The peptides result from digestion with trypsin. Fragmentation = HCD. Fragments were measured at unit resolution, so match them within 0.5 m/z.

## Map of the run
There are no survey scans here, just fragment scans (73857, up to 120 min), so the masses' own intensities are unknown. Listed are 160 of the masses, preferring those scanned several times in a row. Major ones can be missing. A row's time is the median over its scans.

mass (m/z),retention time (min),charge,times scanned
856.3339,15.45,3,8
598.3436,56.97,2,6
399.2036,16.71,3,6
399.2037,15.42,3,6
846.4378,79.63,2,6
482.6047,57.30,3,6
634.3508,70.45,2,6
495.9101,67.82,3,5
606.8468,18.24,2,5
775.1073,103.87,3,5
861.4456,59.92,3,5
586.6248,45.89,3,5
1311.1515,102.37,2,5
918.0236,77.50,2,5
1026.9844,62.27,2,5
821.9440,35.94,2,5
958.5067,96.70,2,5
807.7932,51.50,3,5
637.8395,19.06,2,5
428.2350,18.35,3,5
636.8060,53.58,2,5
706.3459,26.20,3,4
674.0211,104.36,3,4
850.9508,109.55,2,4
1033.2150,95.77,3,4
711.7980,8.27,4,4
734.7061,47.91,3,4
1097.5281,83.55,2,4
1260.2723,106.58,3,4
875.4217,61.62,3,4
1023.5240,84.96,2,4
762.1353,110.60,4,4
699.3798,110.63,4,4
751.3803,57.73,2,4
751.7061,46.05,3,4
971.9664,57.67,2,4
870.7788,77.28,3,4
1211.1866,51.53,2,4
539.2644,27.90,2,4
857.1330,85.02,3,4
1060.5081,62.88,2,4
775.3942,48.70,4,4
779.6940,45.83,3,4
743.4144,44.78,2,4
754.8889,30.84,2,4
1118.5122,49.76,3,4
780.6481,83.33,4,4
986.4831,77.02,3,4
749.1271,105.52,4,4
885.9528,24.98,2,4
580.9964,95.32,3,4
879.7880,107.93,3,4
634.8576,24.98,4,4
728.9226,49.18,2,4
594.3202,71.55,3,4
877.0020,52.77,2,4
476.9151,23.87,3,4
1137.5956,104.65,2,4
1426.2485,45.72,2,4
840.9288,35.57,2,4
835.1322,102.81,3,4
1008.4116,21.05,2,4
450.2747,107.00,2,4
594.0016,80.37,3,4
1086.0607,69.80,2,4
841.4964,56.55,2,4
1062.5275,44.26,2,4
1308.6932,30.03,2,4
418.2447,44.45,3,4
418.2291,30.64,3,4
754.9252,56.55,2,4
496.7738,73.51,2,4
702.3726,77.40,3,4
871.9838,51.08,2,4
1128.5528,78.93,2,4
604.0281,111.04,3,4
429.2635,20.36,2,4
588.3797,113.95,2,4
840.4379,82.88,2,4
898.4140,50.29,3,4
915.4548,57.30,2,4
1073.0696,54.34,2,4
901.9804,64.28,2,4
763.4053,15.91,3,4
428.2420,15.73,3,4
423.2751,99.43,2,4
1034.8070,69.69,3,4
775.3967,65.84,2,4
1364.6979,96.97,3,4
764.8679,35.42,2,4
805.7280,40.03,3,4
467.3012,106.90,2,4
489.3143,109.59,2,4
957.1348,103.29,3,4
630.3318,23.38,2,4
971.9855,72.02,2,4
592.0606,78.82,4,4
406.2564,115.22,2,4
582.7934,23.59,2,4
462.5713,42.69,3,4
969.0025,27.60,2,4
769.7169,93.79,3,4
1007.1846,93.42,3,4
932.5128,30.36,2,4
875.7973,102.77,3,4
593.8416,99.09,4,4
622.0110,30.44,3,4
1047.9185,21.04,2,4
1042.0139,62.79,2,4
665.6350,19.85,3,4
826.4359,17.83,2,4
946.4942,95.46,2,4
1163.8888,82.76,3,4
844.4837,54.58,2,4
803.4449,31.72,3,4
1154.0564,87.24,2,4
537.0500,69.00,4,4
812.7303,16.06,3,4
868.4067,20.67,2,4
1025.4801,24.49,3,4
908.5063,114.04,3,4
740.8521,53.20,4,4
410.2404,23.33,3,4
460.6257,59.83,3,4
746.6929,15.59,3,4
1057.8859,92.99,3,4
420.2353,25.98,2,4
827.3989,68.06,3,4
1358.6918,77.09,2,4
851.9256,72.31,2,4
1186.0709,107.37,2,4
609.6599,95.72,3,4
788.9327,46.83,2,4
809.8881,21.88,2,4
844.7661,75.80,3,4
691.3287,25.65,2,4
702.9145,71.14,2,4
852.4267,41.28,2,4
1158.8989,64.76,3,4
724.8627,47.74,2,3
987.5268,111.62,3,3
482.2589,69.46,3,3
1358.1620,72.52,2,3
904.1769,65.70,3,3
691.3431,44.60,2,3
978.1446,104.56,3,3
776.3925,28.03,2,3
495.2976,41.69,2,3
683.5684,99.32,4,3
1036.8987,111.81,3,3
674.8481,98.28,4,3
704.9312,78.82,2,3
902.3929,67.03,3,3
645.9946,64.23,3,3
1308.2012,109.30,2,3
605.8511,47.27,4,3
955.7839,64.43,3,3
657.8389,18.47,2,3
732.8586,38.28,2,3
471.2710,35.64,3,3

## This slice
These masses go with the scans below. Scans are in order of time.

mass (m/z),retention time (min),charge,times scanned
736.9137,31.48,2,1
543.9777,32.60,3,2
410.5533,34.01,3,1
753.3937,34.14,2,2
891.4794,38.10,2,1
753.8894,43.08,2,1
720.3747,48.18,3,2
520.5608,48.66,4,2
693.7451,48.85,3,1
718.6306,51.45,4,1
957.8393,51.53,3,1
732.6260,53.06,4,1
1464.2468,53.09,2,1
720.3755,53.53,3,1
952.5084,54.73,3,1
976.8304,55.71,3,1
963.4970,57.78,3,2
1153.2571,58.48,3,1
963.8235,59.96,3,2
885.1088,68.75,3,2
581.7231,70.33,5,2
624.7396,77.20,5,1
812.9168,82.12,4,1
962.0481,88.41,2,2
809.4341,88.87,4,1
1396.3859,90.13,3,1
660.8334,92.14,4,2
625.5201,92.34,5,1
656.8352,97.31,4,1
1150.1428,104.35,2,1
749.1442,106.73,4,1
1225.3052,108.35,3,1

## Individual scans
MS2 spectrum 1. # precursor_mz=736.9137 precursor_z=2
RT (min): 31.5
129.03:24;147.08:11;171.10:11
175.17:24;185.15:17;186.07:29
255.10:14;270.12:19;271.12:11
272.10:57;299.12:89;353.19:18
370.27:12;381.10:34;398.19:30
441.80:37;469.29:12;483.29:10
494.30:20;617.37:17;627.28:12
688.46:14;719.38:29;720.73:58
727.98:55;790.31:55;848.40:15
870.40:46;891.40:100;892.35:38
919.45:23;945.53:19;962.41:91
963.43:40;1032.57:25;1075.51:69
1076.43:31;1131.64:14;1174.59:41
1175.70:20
Proposed peptides:
1. QGIVLATGGGSVK[+43.0058]SR (80%)
Peak annotations: 175.17 -> y1, 186.07 -> b2, 299.12 -> b3, 370.27 -> a4, 381.10 -> b4-NH3, 398.19 -> b4, 483.29 -> a5, 494.30 -> b5-NH3, 727.98 -> p-H2O²⁺, 790.31 -> y8, 891.40 -> y9, 892.35 -> y9 M+1, 962.41 -> y10, 963.43 -> y10 M+1, 1075.51 -> y11, 1076.43 -> y11 M+1, 1174.59 -> y12, 1175.70 -> y12 M+1

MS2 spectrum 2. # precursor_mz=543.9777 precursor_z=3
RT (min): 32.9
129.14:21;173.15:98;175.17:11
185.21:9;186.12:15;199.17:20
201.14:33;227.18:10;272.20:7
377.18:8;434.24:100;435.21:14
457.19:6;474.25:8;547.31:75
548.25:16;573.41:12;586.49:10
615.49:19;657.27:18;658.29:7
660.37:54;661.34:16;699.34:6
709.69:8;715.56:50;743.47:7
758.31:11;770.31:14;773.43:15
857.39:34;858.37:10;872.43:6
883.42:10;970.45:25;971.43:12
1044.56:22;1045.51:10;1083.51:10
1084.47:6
Proposed peptides:
1. TVAEGKGN[+0.9840]VILIGTTR (95%)
Peak annotations: 173.15 -> a2, 175.17 -> y1, 201.14 -> b2, 272.20 -> b3, 377.18 -> y3, 434.24 -> y4, 435.21 -> y4 M+1, 547.31 -> y5, 548.25 -> y5 M+1, 615.49 -> y12²⁺, 660.37 -> y6, 661.34 -> y6 M+1, 715.56 -> y14²⁺, 758.31 -> b8, 773.43 -> y7, 857.39 -> b9, 858.37 -> b9 M+1, 872.43 -> y8, 970.45 -> b10, 971.43 -> b10 M+1, 1044.56 -> y10, 1045.51 -> y10 M+1, 1083.51 -> b11, 1084.47 -> b11 M+1

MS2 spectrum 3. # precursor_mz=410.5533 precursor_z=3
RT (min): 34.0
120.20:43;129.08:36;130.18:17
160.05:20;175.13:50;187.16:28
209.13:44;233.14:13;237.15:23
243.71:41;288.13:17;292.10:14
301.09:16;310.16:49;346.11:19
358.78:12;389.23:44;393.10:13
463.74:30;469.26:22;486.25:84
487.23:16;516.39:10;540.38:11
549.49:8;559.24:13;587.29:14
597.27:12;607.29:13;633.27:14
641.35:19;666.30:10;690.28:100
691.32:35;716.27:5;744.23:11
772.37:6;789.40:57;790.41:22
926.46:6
Proposed peptides:
1. MTAHVGFPTLR (99%)
Peak annotations: 120.20 -> immonium F, 175.13 -> y1, 233.14 -> b2, 243.71 -> y4²⁺, 288.13 -> y2, 346.11 -> y6²⁺, 389.23 -> y3, 463.74 -> y8²⁺, 469.26 -> y4-NH3, 486.25 -> y4, 487.23 -> y4 M+1, 597.27 -> b6, 633.27 -> y5, 690.28 -> y6, 691.32 -> y6 M+1, 716.27 -> a7, 744.23 -> b7, 772.37 -> y7-NH3, 789.40 -> y7, 790.41 -> y7 M+1, 926.46 -> y8

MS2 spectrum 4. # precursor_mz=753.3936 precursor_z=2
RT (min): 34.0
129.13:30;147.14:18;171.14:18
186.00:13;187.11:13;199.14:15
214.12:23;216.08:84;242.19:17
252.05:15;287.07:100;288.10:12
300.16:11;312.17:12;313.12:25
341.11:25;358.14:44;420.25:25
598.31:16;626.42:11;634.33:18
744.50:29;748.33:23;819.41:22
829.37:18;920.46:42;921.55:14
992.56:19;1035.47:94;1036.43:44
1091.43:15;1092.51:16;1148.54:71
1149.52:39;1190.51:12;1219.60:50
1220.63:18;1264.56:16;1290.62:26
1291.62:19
Proposed peptides:
1. TNAALDTANTISSVK (99%)
Peak annotations: 129.13 -> y1-H2O, 147.14 -> y1, 199.14 -> b2-NH3, 216.08 -> b2, 287.07 -> b3, 341.11 -> b4-NH3, 358.14 -> b4, 420.25 -> y4, 634.33 -> y6, 744.50 -> p-H2O²⁺, 748.33 -> y7, 819.41 -> y8, 920.46 -> y9, 921.55 -> y9 M+1, 1035.47 -> y10, 1036.43 -> y10 M+1, 1148.54 -> y11, 1149.52 -> y11 M+1, 1219.60 -> y12, 1220.63 -> y12 M+1, 1290.62 -> y13, 1291.62 -> y13 M+1

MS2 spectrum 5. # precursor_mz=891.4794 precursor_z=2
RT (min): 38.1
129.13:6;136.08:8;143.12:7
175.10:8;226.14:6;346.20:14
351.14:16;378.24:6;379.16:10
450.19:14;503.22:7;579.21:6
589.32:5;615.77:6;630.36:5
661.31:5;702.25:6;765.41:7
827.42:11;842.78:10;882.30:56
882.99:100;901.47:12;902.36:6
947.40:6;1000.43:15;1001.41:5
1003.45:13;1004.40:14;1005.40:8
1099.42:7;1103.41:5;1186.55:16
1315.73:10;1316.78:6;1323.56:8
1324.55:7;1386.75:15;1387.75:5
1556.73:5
Proposed peptides:
1. QPAVAESVVAQIKDGNR (99%)
Peak annotations: 175.10 -> y1, 226.14 -> b2, 346.20 -> y3, 378.24 -> b4-H2O, 379.16 -> b4-NH3, 450.19 -> b5-NH3, 579.21 -> b6-NH3, 589.32 -> y5, 661.31 -> b13²⁺, 702.25 -> y6, 765.41 -> b8-NH3, 827.42 -> y16²⁺, 882.30 -> p-H2O²⁺, 901.47 -> y8, 902.36 -> y8 M+1, 1000.43 -> y9, 1001.41 -> y9 M+1, 1186.55 -> y11, 1315.73 -> y12, 1316.78 -> y12 M+1, 1386.75 -> y13, 1387.75 -> y13 M+1, 1556.73 -> y15

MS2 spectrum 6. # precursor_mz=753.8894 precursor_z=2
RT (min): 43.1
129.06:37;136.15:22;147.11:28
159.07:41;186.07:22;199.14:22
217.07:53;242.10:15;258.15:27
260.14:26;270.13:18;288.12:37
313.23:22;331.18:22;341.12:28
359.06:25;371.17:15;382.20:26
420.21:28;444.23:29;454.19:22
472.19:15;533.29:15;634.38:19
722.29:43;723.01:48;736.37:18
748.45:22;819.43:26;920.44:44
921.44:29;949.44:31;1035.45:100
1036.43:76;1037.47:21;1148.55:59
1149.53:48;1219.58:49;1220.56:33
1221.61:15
Relative to scan 4, this peptide measures about 0.99 Da heavier. Shared peaks include that scan's y4, y6, y7, y8, y9, y10, y11 and y12.
Proposed peptides:
1. TN[+0.9840]AALDTANTISSVK (98%)
Peak annotations: 129.06 -> y1-H2O, 147.11 -> y1, 199.14 -> b2-H2O, 217.07 -> b2, 260.14 -> a3, 270.13 -> b3-H2O, 288.12 -> b3, 331.18 -> a4, 341.12 -> b4-H2O, 359.06 -> b4, 420.21 -> y4, 444.23 -> a5, 454.19 -> b5-H2O, 472.19 -> b5, 533.29 -> y5, 634.38 -> y6, 748.45 -> y7, 819.43 -> y8, 920.44 -> y9, 921.44 -> y9 M+1, 1035.45 -> y10, 1036.43 -> y10 M+1, 1148.55 -> y11, 1149.53 -> y11 M+1, 1219.58 -> y12, 1220.56 -> y12 M+1

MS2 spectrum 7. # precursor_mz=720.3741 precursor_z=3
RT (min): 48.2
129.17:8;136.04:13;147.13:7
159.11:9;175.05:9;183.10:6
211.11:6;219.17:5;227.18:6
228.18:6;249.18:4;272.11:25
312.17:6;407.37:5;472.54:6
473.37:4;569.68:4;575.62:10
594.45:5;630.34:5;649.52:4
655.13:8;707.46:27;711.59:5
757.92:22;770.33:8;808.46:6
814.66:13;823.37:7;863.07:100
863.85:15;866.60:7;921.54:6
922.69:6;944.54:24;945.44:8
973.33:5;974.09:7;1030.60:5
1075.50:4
Proposed peptides:
1. SAIYPLTPEQDAAARASLER (99%)
Peak annotations: 136.04 -> immonium Y, 159.11 -> b2, 175.05 -> y1, 272.11 -> b3, 575.62 -> y16³⁺ or y5, 594.45 -> y11²⁺, 707.46 -> y13²⁺, 757.92 -> y14²⁺, 814.66 -> y15²⁺, 863.07 -> y16²⁺, 944.54 -> y9 or y17²⁺

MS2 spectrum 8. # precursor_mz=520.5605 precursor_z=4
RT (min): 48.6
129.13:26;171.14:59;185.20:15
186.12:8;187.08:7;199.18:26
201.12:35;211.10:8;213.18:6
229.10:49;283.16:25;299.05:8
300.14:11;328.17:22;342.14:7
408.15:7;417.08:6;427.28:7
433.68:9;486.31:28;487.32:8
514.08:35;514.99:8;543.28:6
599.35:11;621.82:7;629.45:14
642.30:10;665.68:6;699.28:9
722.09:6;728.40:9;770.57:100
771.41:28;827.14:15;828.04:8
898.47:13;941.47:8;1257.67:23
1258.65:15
Proposed peptides:
1. VVEVIPGKPYVGLELPNKK (99%)
Peak annotations: 129.13 -> y1-H2O or y2-H2O²⁺, 171.14 -> a2, 199.18 -> b2, 300.14 -> a3 or y5²⁺, 328.17 -> b3, 427.28 -> b4, 486.31 -> y4, 487.32 -> y4 M+1, 514.08 -> y14³⁺, 599.35 -> y5, 629.45 -> y11²⁺, 722.09 -> y13²⁺, 728.40 -> y6, 770.57 -> y14²⁺, 827.14 -> y15²⁺, 898.47 -> y8, 941.47 -> y17²⁺, 1257.67 -> y11, 1258.65 -> y11 M+1

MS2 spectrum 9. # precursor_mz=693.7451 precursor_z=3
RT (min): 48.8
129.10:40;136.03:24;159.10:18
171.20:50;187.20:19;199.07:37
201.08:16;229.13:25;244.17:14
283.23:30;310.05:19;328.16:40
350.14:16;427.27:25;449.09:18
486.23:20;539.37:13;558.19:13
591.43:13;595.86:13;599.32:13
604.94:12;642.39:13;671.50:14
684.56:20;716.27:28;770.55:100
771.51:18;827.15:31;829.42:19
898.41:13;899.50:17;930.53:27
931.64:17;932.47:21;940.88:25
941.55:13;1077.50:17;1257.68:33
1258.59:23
The same neutral mass as scan 8, at another charge and at about the same time. Shared peaks include scan 8's b3, b4, y4, y5, y8, y11, y14²⁺ and y15²⁺.
Proposed peptides:
1. VVEVIPGKPYVGLELPNKK (90%)
Peak annotations: 129.10 -> y1-H2O, 136.03 -> immonium Y, 171.20 -> a2, 199.07 -> b2, 310.05 -> b3-H2O, 328.16 -> b3, 427.27 -> b4, 486.23 -> y4, 591.43 -> b11²⁺, 599.32 -> y5, 684.56 -> y12-H2O²⁺, 770.55 -> y14²⁺, 827.15 -> y15²⁺, 898.41 -> y8, 932.47 -> y17-NH3²⁺ or y17-H2O²⁺, 940.88 -> y17²⁺, 1257.68 -> y11, 1258.59 -> y11 M+1

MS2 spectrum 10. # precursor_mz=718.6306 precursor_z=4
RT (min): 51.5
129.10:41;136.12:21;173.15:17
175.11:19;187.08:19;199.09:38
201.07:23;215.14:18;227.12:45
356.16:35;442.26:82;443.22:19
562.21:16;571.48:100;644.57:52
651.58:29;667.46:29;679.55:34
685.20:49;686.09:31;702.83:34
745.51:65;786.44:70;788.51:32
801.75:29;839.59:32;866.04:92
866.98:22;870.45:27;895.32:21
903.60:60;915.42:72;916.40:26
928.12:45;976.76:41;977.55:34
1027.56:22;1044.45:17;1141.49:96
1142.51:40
Proposed peptides:
1. FM[+15.9949]REQSKPVTIVGLQPEEGSSIPGIR (90%)
Peak annotations: 173.15 -> y3²⁺, 175.11 -> y1, 442.26 -> y4, 443.22 -> y4 M+1, 562.21 -> b4-H2O, 571.48 -> y11²⁺, 667.46 -> b11²⁺, 745.51 -> b13²⁺, 786.44 -> y8, 801.75 -> b14²⁺ or y23-H2O³⁺, 866.04 -> b15²⁺, 895.32 -> a7, 915.42 -> y9, 916.40 -> y9 M+1, 1027.56 -> y10-NH3, 1044.45 -> y10, 1141.49 -> y11, 1142.51 -> y11 M+1

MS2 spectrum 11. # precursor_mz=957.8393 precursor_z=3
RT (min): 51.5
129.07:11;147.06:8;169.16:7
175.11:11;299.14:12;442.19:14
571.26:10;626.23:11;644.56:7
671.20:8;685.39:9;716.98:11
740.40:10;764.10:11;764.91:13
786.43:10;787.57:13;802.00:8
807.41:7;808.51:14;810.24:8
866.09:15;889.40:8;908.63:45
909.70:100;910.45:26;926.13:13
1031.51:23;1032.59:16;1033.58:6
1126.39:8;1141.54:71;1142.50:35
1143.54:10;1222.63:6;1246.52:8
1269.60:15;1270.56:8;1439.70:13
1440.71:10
The same neutral mass as scan 10, at another charge and at about the same time. The peaks in common include scan 10's b15²⁺, y1, y4, y8, y11 and y11²⁺.
Proposed peptides:
1. FM[+15.9949]REQSKPVTIVGLQPEEGSSIPGIR (90%)
Peak annotations: 175.11 -> y1, 442.19 -> y4, 571.26 -> y11²⁺, 716.98 -> b12²⁺, 764.91 -> y22³⁺, 786.43 -> y8, 802.00 -> b14²⁺, 866.09 -> b15²⁺, 908.63 -> y25³⁺, 1141.54 -> y11, 1142.50 -> y11 M+1, 1269.60 -> y12, 1270.56 -> y12 M+1, 1439.70 -> y14, 1440.71 -> y14 M+1

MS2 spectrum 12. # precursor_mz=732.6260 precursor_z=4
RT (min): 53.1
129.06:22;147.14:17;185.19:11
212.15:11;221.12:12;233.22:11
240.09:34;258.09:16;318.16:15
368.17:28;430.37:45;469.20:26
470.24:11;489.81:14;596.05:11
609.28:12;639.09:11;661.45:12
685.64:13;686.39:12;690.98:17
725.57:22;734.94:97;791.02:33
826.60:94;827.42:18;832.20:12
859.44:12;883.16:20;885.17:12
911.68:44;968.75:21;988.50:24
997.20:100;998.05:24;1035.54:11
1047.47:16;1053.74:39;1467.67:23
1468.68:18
Proposed peptides:
1. EQQTSTFLGNGIAIPHGTTDTRDQVLK (90%)
Peak annotations: 129.06 -> y1-H2O, 147.14 -> y1, 240.09 -> b2-H2O, 258.09 -> b2, 368.17 -> b3-H2O, 430.37 -> y7²⁺, 469.20 -> b4-H2O or y4-H2O, 639.09 -> b12²⁺, 725.57 -> y13-H2O²⁺, 791.02 -> y14²⁺, 826.60 -> y15²⁺, 859.44 -> y7, 883.16 -> y16²⁺, 911.68 -> y17²⁺, 968.75 -> y18²⁺ or b19-H2O²⁺, 988.50 -> y19-NH3²⁺ or y19-H2O²⁺, 997.20 -> y19²⁺, 1053.74 -> y20²⁺, 1467.67 -> y13, 1468.68 -> y13 M+1

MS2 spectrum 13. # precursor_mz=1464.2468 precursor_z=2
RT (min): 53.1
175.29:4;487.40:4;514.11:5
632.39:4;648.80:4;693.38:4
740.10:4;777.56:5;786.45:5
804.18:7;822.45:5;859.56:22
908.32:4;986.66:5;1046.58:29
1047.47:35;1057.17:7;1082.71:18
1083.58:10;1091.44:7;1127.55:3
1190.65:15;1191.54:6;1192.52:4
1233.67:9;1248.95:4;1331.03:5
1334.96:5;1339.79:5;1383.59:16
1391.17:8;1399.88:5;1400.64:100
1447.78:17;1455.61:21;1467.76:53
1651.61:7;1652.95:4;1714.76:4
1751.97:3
Proposed peptides:
1. EQQTSTFLGNGIAIPHGTTDTRDQVLK (90%)
Peak annotations: 804.18 -> b7-H2O, 822.45 -> b7, 859.56 -> y7, 1233.67 -> y11, 1391.17 -> b26²⁺ or y26-H2O²⁺, 1399.88 -> y26²⁺, 1467.76 -> y13, 1751.97 -> b17

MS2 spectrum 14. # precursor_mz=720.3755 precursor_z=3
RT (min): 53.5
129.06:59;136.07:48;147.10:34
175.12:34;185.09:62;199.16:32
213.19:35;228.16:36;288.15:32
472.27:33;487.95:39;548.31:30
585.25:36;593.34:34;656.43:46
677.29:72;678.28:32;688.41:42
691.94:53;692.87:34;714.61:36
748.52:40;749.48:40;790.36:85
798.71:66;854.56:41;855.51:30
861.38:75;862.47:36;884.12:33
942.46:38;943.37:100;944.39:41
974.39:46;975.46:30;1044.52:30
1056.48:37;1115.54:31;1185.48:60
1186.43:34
Proposed peptides: none found

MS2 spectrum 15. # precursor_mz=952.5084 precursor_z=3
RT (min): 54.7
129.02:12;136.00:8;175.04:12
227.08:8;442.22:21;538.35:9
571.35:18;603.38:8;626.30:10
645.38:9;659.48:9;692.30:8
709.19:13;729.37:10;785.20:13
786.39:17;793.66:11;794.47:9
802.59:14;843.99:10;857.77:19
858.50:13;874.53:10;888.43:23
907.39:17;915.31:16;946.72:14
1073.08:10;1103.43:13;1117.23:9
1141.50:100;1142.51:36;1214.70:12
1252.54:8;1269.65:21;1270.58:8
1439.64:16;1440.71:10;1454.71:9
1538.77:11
Relative to scan 10, the neutral mass is about 15.99 Da lighter. Recurring here: that scan's y1, y4, y8, y9, y11 and y11²⁺. Shifted by that mass, divided by the ion's charge: scan 10's b11²⁺ to 659.48, b15²⁺ to 857.77.
Proposed peptides:
1. FMREQSKPVTIVGLQPEEGSSIPGIR (90%)
Peak annotations: 175.04 -> y1, 442.22 -> y4, 538.35 -> y5-NH3, 571.35 -> y11²⁺, 659.48 -> b11²⁺, 692.30 -> b5, 729.37 -> y7, 786.39 -> y8, 857.77 -> b15²⁺, 907.39 -> b7, 915.31 -> y9, 946.72 -> p-H2O³⁺, 1103.43 -> b9, 1141.50 -> y11, 1142.51 -> y11 M+1, 1252.54 -> y12-NH3, 1269.65 -> y12, 1270.58 -> y12 M+1, 1439.64 -> y14, 1440.71 -> y14 M+1, 1538.77 -> y15

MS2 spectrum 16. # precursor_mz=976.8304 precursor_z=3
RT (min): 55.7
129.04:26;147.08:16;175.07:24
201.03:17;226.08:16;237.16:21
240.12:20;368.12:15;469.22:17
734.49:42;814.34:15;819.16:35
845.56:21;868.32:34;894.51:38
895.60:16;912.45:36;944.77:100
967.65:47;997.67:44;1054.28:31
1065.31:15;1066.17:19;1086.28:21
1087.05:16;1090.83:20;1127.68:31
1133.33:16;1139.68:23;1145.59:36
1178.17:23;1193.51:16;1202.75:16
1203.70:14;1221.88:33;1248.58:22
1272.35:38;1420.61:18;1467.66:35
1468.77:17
Relative to scan 12, this peptide measures about 0.99 Da heavier. Recurring here: scan 12's y1, y13 and y19²⁺.
Proposed peptides:
1. EQQTSTFLGN[+0.9840]GIAIPHGTTDTRDQVLK (60%)
2. EQQTSTFLGNGIAIPHGTTDTRDQ[+0.9840]VLK (20%)
The fragments leave the site open.
Peak annotations under the best match: 129.04 -> y1-H2O, 147.08 -> y1, 240.12 -> b2-H2O, 368.12 -> b3-H2O, 469.22 -> b4-H2O or y4-H2O, 734.49 -> y13²⁺, 997.67 -> y19²⁺, 1054.28 -> y20²⁺, 1086.28 -> b21²⁺, 1127.68 -> y21²⁺, 1178.17 -> y22²⁺, 1221.88 -> y23²⁺ or b23²⁺, 1272.35 -> y24²⁺, 1467.66 -> y13, 1468.77 -> y13 M+1

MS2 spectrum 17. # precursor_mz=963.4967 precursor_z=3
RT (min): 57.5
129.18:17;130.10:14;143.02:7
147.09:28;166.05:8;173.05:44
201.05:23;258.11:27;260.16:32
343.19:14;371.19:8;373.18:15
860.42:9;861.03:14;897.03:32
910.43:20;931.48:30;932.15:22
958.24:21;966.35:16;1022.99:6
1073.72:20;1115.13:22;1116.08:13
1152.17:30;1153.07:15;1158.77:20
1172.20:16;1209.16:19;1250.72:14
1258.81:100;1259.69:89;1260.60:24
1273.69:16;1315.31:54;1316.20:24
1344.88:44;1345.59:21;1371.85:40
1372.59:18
Proposed peptides:
1. SLGITNPEEIDRYSLRQEANNDILK (90%)
Peak annotations: 129.18 -> y1-H2O, 147.09 -> y1, 173.05 -> a2, 201.05 -> b2, 258.11 -> b3, 260.16 -> y2, 343.19 -> a4, 371.19 -> b4, 373.18 -> y3, 860.42 -> y14²⁺, 897.03 -> y23³⁺, 1152.17 -> y19²⁺, 1209.16 -> y20²⁺, 1250.72 -> y21-H2O²⁺, 1258.81 -> b22²⁺, 1315.31 -> b23²⁺, 1344.88 -> y23²⁺, 1371.85 -> b24²⁺

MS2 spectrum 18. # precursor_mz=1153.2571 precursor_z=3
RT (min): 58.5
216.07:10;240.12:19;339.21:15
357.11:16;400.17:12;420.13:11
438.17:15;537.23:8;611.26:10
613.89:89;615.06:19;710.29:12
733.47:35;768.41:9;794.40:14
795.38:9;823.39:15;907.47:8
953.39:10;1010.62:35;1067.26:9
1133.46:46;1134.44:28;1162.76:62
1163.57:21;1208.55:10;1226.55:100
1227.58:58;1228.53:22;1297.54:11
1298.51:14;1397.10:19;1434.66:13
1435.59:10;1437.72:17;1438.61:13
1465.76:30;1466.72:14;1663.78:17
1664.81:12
Proposed peptides:
1. SQPSSQPLQSGQVLPSATPTPAAPPTSQQELQAK as its M+1 isotope (80%)
2. SQPSSQPLQSGQ[+0.9840]VLPSATPTPAAPPTSQQELQAK (5%)
Deamidation and a 13C precursor both add about 1 Da.
Peak annotations under the best match: 216.07 -> b2, 400.17 -> b4, 613.89 -> y11²⁺, 733.47 -> y14²⁺, 953.39 -> b9, 1010.62 -> y20²⁺, 1067.26 -> y21²⁺, 1208.55 -> y11-H2O or b12-NH3, 1226.55 -> y11, 1227.58 -> y11 M+1, 1297.54 -> y12, 1437.72 -> b14, 1438.61 -> b14 M+1, 1465.76 -> y14, 1466.72 -> y14 M+1, 1663.78 -> y16, 1664.81 -> y16 M+1

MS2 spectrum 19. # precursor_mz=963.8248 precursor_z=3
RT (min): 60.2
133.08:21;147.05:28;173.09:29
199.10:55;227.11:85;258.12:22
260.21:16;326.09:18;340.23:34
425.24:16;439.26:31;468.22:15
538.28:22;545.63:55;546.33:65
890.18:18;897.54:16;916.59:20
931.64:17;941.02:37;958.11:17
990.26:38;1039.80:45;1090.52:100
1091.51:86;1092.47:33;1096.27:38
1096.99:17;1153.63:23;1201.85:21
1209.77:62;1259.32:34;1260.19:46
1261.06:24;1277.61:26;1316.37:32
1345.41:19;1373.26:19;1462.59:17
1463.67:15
Proposed peptides:
1. SLGITNPEEIDRYSLRQEANN[+0.9840]DILK (20%)
2. SLGITNPEEIDRYSLRQ[+0.9840]EANNDILK (20%)
3. SLGITNPEEIDRYSLRQEAN[+0.9840]NDILK (15%)
4. SLGITN[+0.9840]PEEIDRYSLRQEANNDILK (15%)
The fragments leave the site open.
Peak annotations under the best match: 147.05 -> y1, 173.09 -> a2, 258.12 -> b3, 260.21 -> y2, 468.22 -> y12³⁺, 958.11 -> p-H2O³⁺, 1039.80 -> y17²⁺, 1201.85 -> b21²⁺, 1209.77 -> y20²⁺, 1259.32 -> b22²⁺, 1260.19 -> y21²⁺, 1345.41 -> y23²⁺

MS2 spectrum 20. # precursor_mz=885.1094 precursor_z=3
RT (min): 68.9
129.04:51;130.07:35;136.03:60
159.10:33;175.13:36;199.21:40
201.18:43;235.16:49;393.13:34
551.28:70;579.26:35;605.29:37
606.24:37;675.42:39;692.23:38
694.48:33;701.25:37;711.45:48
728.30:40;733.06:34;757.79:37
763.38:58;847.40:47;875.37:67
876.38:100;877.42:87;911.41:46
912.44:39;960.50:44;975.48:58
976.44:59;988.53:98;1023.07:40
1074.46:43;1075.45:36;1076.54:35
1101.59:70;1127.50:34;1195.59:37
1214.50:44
Proposed peptides:
1. GRTLNDAFIILDESQNTTIEQM[+15.9949]K (90%)
Peak annotations: 129.04 -> y1-H2O, 551.28 -> y4, 728.30 -> b7, 875.37 -> b8, 988.53 -> b9, 1101.59 -> b10, 1195.59 -> y10

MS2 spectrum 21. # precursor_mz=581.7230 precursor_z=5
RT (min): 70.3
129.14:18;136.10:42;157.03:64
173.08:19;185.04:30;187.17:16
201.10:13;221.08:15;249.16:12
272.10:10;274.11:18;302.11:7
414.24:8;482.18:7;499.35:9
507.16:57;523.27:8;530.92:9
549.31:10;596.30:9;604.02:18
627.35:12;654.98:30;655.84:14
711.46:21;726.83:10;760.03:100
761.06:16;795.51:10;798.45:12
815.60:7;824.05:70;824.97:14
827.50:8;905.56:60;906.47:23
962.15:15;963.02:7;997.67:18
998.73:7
Proposed peptides:
1. AISIVENALAIYGAPIYVRHEVVHNR (99%)
Peak annotations: 136.10 -> immonium Y, 157.03 -> a2 or y1-H2O, 185.04 -> b2, 272.10 -> b3 or y2-NH3, 507.16 -> y4-H2O, 530.92 -> y13³⁺, 604.02 -> y15³⁺, 654.98 -> y10²⁺, 711.46 -> y11²⁺, 726.83 -> y19³⁺, 760.03 -> y12²⁺, 795.51 -> y13²⁺, 798.45 -> b8, 824.05 -> y14²⁺, 827.50 -> b23³⁺, 905.56 -> y15²⁺, 962.15 -> y16²⁺, 997.67 -> y17²⁺

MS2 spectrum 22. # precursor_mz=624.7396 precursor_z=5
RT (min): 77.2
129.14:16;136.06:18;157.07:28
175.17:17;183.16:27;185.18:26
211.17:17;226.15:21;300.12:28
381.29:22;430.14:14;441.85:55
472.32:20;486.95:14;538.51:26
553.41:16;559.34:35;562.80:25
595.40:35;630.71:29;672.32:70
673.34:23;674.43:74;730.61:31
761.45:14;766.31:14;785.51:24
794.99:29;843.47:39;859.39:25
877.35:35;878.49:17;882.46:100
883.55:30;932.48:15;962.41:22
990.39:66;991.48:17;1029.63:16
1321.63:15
Proposed peptides:
1. IADALASAAGHLDDLPGALSALSDLHAHKLR (90%)
Peak annotations: 157.07 -> a2 or y1-H2O, 175.17 -> y1, 185.18 -> b2, 300.12 -> b3, 381.29 -> y6²⁺, 553.41 -> y4, 562.80 -> y16³⁺, 595.40 -> y10²⁺, 674.43 -> y12²⁺, 761.45 -> y6, 794.99 -> y15²⁺ or b17²⁺, 843.47 -> y16²⁺, 1321.63 -> b14

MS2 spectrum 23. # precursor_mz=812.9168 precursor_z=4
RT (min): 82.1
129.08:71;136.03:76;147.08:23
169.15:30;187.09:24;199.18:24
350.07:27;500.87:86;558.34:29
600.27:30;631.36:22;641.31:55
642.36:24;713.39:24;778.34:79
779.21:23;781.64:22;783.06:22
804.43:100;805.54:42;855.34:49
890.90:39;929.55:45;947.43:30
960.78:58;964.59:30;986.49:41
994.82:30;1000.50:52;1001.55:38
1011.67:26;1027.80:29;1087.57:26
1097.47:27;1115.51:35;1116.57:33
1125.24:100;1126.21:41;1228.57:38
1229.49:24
Proposed peptides:
1. GYEIHISDEALKLLSEN[+0.9840]GYDPVYGARPLK (60%)
Peak annotations: 129.08 -> y1-H2O, 136.03 -> immonium Y, 147.08 -> y1, 350.07 -> b3, 500.87 -> y9²⁺, 558.34 -> b10²⁺ or y10²⁺, 600.27 -> b5, 641.31 -> y6, 642.36 -> y6 M+1, 713.39 -> b6, 781.64 -> y14-H2O²⁺, 783.06 -> b14-H2O²⁺ or b21³⁺, 804.43 -> y7, 805.54 -> y7 M+1, 890.90 -> y16²⁺ or b16-H2O²⁺, 929.55 -> y25³⁺, 947.43 -> y17²⁺, 986.49 -> b18²⁺, 1000.50 -> y9, 1001.55 -> y9 M+1, 1097.47 -> b10-H2O, 1115.51 -> b10 or y10, 1125.24 -> b20²⁺, 1228.57 -> b11, 1229.49 -> b11 M+1

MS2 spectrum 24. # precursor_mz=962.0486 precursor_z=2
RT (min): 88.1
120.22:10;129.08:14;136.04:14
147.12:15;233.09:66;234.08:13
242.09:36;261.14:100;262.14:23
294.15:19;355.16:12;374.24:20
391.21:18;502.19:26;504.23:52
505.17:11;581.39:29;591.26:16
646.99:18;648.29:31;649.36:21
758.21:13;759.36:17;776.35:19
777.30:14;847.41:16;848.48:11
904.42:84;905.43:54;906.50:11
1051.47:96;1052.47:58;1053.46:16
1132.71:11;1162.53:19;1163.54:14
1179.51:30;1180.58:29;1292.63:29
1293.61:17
Proposed peptides: no peptide assigned

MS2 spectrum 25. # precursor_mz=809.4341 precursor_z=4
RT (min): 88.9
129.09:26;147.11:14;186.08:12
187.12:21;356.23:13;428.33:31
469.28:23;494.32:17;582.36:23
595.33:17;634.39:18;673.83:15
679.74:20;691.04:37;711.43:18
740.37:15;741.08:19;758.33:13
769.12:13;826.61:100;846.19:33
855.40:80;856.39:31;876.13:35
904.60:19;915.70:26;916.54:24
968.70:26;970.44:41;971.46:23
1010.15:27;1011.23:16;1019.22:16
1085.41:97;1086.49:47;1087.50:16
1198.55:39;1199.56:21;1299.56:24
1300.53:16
Proposed peptides: no confident match

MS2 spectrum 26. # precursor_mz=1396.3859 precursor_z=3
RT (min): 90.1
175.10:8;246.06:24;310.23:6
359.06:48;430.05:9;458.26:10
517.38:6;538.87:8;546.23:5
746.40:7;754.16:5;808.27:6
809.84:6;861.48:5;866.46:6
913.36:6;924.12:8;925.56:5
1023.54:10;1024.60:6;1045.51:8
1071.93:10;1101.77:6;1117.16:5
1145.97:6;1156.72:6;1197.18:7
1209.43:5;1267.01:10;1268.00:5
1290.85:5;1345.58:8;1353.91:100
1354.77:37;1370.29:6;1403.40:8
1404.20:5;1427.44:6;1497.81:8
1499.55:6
Proposed peptides:
1. MNIVPIVNTNDAVVPPAEPNSDLQGVNVISVKDNDSLAAR as its M+1 isotope (60%)
2. MNIVPIVN[+0.9840]TNDAVVPPAEPNSDLQGVNVISVKDNDSLAAR (10%)
3. MNIVPIVNTN[+0.9840]DAVVPPAEPNSDLQGVNVISVKDNDSLAAR (10%)
Peak annotations under the best match: 175.10 -> y1, 246.06 -> y2 or b2, 359.06 -> b3, 430.05 -> y4, 458.26 -> b4, 517.38 -> y5, 746.40 -> y7, 861.48 -> y8, 1156.72 -> y22²⁺, 1353.91 -> y26²⁺, 1403.40 -> y27²⁺

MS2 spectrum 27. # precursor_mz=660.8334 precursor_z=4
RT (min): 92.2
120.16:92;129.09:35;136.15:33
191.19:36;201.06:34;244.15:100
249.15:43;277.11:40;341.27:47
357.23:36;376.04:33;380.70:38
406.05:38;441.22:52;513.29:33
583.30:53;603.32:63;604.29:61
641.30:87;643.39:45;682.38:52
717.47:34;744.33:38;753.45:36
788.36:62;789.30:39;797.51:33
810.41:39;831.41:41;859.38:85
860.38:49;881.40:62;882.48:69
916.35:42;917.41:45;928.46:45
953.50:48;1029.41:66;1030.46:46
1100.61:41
Proposed peptides:
1. LRQDQFAFEEFTVLDTVIM[+15.9949]GHK (90%)
Peak annotations: 120.16 -> immonium F, 129.09 -> y1-H2O, 341.27 -> y3, 513.29 -> b4, 583.30 -> y5-H2O, 641.30 -> b5, 753.45 -> y13²⁺, 788.36 -> b6, 789.30 -> b6 M+1, 859.38 -> b7, 860.38 -> b7 M+1, 916.35 -> y8, 1029.41 -> y9, 1030.46 -> y9 M+1

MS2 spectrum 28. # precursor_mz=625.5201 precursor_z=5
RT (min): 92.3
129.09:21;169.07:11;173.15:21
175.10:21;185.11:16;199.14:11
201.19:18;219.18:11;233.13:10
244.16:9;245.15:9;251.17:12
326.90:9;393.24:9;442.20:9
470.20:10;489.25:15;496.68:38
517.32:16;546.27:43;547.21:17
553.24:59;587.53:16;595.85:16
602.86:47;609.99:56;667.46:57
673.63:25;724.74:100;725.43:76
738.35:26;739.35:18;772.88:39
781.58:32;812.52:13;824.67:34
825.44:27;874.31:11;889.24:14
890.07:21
Proposed peptides:
1. M[+15.9949]ANHPRPGDIIQESLDELNVSLREFAR (99%)
Peak annotations: 175.10 -> y1, 201.19 -> b2-H2O, 219.18 -> b2, 393.24 -> y3, 442.20 -> a4, 470.20 -> b4, 489.25 -> y8²⁺, 496.68 -> b9²⁺, 546.27 -> y9²⁺, 553.24 -> b10²⁺, 602.86 -> y10²⁺, 609.99 -> b11²⁺, 667.46 -> y11²⁺, 738.35 -> b13²⁺, 781.58 -> y13²⁺, 824.67 -> y14²⁺

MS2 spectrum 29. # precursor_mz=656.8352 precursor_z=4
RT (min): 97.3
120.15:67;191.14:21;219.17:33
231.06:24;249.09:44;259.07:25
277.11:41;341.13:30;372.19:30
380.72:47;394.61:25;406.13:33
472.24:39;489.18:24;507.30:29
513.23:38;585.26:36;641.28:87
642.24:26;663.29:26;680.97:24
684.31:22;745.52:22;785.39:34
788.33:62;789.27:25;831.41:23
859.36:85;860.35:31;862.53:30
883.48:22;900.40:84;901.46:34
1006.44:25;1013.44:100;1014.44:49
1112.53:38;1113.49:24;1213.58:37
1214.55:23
Against scan 27, the neutral mass is about 15.99 Da lighter. Shared peaks include that scan's b4, b5, b6, b7 and y3. Moved by the same mass, divided by the ion's charge: scan 27's y8 to 900.40, y9 to 1013.44, y13²⁺ to 745.52.
Proposed peptides:
1. LRQDQFAFEEFTVLDTVIMGHK (99%)
Peak annotations: 120.15 -> immonium F, 341.13 -> y3, 394.61 -> b6²⁺, 472.24 -> y4, 507.30 -> y9²⁺, 513.23 -> b4, 585.26 -> y5, 641.28 -> b5, 642.24 -> b5 M+1, 680.97 -> y12²⁺, 684.31 -> y6, 745.52 -> y13²⁺, 785.39 -> y7, 788.33 -> b6, 789.27 -> b6 M+1, 831.41 -> a7, 859.36 -> b7, 860.35 -> b7 M+1, 883.48 -> y15²⁺, 900.40 -> y8, 901.46 -> y8 M+1, 1006.44 -> b8, 1013.44 -> y9, 1014.44 -> y9 M+1, 1112.53 -> y10, 1113.49 -> y10 M+1, 1213.58 -> y11, 1214.55 -> y11 M+1

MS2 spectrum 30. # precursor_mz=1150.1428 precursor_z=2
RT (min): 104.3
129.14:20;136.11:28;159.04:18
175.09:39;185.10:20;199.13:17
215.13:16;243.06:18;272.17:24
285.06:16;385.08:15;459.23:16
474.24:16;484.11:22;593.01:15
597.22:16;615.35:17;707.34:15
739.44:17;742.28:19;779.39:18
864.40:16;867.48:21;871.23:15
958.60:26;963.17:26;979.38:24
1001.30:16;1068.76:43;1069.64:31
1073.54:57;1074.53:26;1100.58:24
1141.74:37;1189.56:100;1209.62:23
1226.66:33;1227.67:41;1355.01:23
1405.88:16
Proposed peptides:
1. YGNRGLALLDLIEEGNLGLIR (90%)
Peak annotations: 175.09 -> y1, 474.24 -> b4-NH3, 779.39 -> b14²⁺, 867.48 -> y16-H2O²⁺, 958.60 -> b9, 1068.76 -> y20²⁺, 1073.54 -> b10, 1074.53 -> b10 M+1, 1209.62 -> y11-NH3, 1226.66 -> y11

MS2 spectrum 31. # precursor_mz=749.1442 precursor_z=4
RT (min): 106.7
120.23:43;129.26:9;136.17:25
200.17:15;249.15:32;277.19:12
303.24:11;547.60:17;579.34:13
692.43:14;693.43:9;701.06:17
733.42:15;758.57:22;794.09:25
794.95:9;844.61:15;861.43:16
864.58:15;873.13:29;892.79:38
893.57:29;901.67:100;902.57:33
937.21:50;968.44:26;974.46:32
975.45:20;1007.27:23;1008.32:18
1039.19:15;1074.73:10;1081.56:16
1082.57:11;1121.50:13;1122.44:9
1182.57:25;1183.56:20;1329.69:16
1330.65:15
Proposed peptides:
1. LYNDKVIAGFAGGTADAFTLFELFERK (99%)
Peak annotations: 120.23 -> immonium F, 136.17 -> immonium Y, 249.15 -> a2, 277.19 -> b2, 303.24 -> y2, 579.34 -> y4, 692.43 -> y5, 701.06 -> y11²⁺, 733.42 -> b6, 758.57 -> y12²⁺, 794.09 -> y13²⁺, 844.61 -> y14²⁺, 873.13 -> y15²⁺, 901.67 -> y16²⁺, 937.21 -> y17²⁺, 968.44 -> y7, 974.46 -> b9, 975.45 -> b9 M+1, 1039.19 -> y19²⁺, 1074.73 -> y20²⁺, 1081.56 -> y8, 1082.57 -> y8 M+1, 1121.50 -> b10, 1122.44 -> b10 M+1, 1182.57 -> y9, 1183.56 -> y9 M+1, 1329.69 -> y10, 1330.65 -> y10 M+1

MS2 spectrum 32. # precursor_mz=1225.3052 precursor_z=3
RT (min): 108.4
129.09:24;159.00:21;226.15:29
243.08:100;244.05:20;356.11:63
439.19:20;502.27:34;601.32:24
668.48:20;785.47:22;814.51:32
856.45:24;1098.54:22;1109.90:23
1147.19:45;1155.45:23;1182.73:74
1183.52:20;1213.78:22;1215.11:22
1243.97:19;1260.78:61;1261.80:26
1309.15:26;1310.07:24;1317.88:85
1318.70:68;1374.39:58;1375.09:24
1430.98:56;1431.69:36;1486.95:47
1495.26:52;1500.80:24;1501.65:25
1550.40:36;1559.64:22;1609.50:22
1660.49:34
Proposed peptides:
1. NQLTTQQLINGVAGTDFMLKGETDELAALVAQQR (99%)
Peak annotations: 226.15 -> b2-NH3, 243.08 -> b2, 356.11 -> b3, 439.19 -> b4-H2O, 502.27 -> y4, 601.32 -> y5, 785.47 -> y7, 814.51 -> b7, 856.45 -> y8, 1098.54 -> y10, 1147.19 -> y21²⁺, 1182.73 -> y22²⁺, 1213.78 -> y11, 1260.78 -> y24²⁺, 1309.15 -> y25-NH3²⁺ or y25-H2O²⁺, 1317.88 -> y25²⁺, 1374.39 -> y26²⁺, 1430.98 -> y27²⁺, 1495.26 -> y28²⁺, 1500.80 -> y14, 1501.65 -> y14 M+1, 1609.50 -> y30²⁺

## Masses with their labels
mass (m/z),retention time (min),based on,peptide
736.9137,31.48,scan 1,QGIVLATGGGSVK[+43.0058]SR (uncertain)
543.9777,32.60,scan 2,TVAEGKGN[+0.9840]VILIGTTR
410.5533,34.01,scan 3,MTAHVGFPTLR
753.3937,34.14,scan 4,TNAALDTANTISSVK
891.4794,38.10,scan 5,QPAVAESVVAQIKDGNR
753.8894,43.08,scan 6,TN[+0.9840]AALDTANTISSVK
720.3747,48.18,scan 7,SAIYPLTPEQDAAARASLER
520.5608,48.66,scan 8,VVEVIPGKPYVGLELPNKK
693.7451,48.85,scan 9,VVEVIPGKPYVGLELPNKK
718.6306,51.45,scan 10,FM[+15.9949]REQSKPVTIVGLQPEEGSSIPGIR
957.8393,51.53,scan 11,FM[+15.9949]REQSKPVTIVGLQPEEGSSIPGIR
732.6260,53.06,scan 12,EQQTSTFLGNGIAIPHGTTDTRDQVLK
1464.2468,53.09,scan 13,EQQTSTFLGNGIAIPHGTTDTRDQVLK
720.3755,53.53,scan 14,unknown
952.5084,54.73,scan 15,FMREQSKPVTIVGLQPEEGSSIPGIR
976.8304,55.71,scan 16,EQQTSTFLGN[+0.9840]GIAIPHGTTDTRDQVLK (uncertain)
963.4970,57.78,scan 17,SLGITNPEEIDRYSLRQEANNDILK
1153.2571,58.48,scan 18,SQPSSQPLQSGQVLPSATPTPAAPPTSQQELQAK as its M+1 isotope (uncertain)
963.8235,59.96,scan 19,SLGITNPEEIDRYSLRQEANN[+0.9840]DILK (only a guess)
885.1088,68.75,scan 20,GRTLNDAFIILDESQNTTIEQM[+15.9949]K
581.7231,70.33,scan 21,AISIVENALAIYGAPIYVRHEVVHNR
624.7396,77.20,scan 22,IADALASAAGHLDDLPGALSALSDLHAHKLR
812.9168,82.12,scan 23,GYEIHISDEALKLLSEN[+0.9840]GYDPVYGARPLK (uncertain)
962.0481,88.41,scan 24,unknown
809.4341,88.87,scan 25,unknown
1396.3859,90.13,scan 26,MNIVPIVNTNDAVVPPAEPNSDLQGVNVISVKDNDSLAAR as its M+1 isotope (uncertain)
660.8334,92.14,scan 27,LRQDQFAFEEFTVLDTVIM[+15.9949]GHK
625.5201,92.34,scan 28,M[+15.9949]ANHPRPGDIIQESLDELNVSLREFAR
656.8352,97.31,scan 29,LRQDQFAFEEFTVLDTVIMGHK
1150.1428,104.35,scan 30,YGNRGLALLDLIEEGNLGLIR
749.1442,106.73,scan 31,LYNDKVIAGFAGGTADAFTLFELFERK
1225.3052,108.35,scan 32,NQLTTQQLINGVAGTDFMLKGETDELAALVAQQR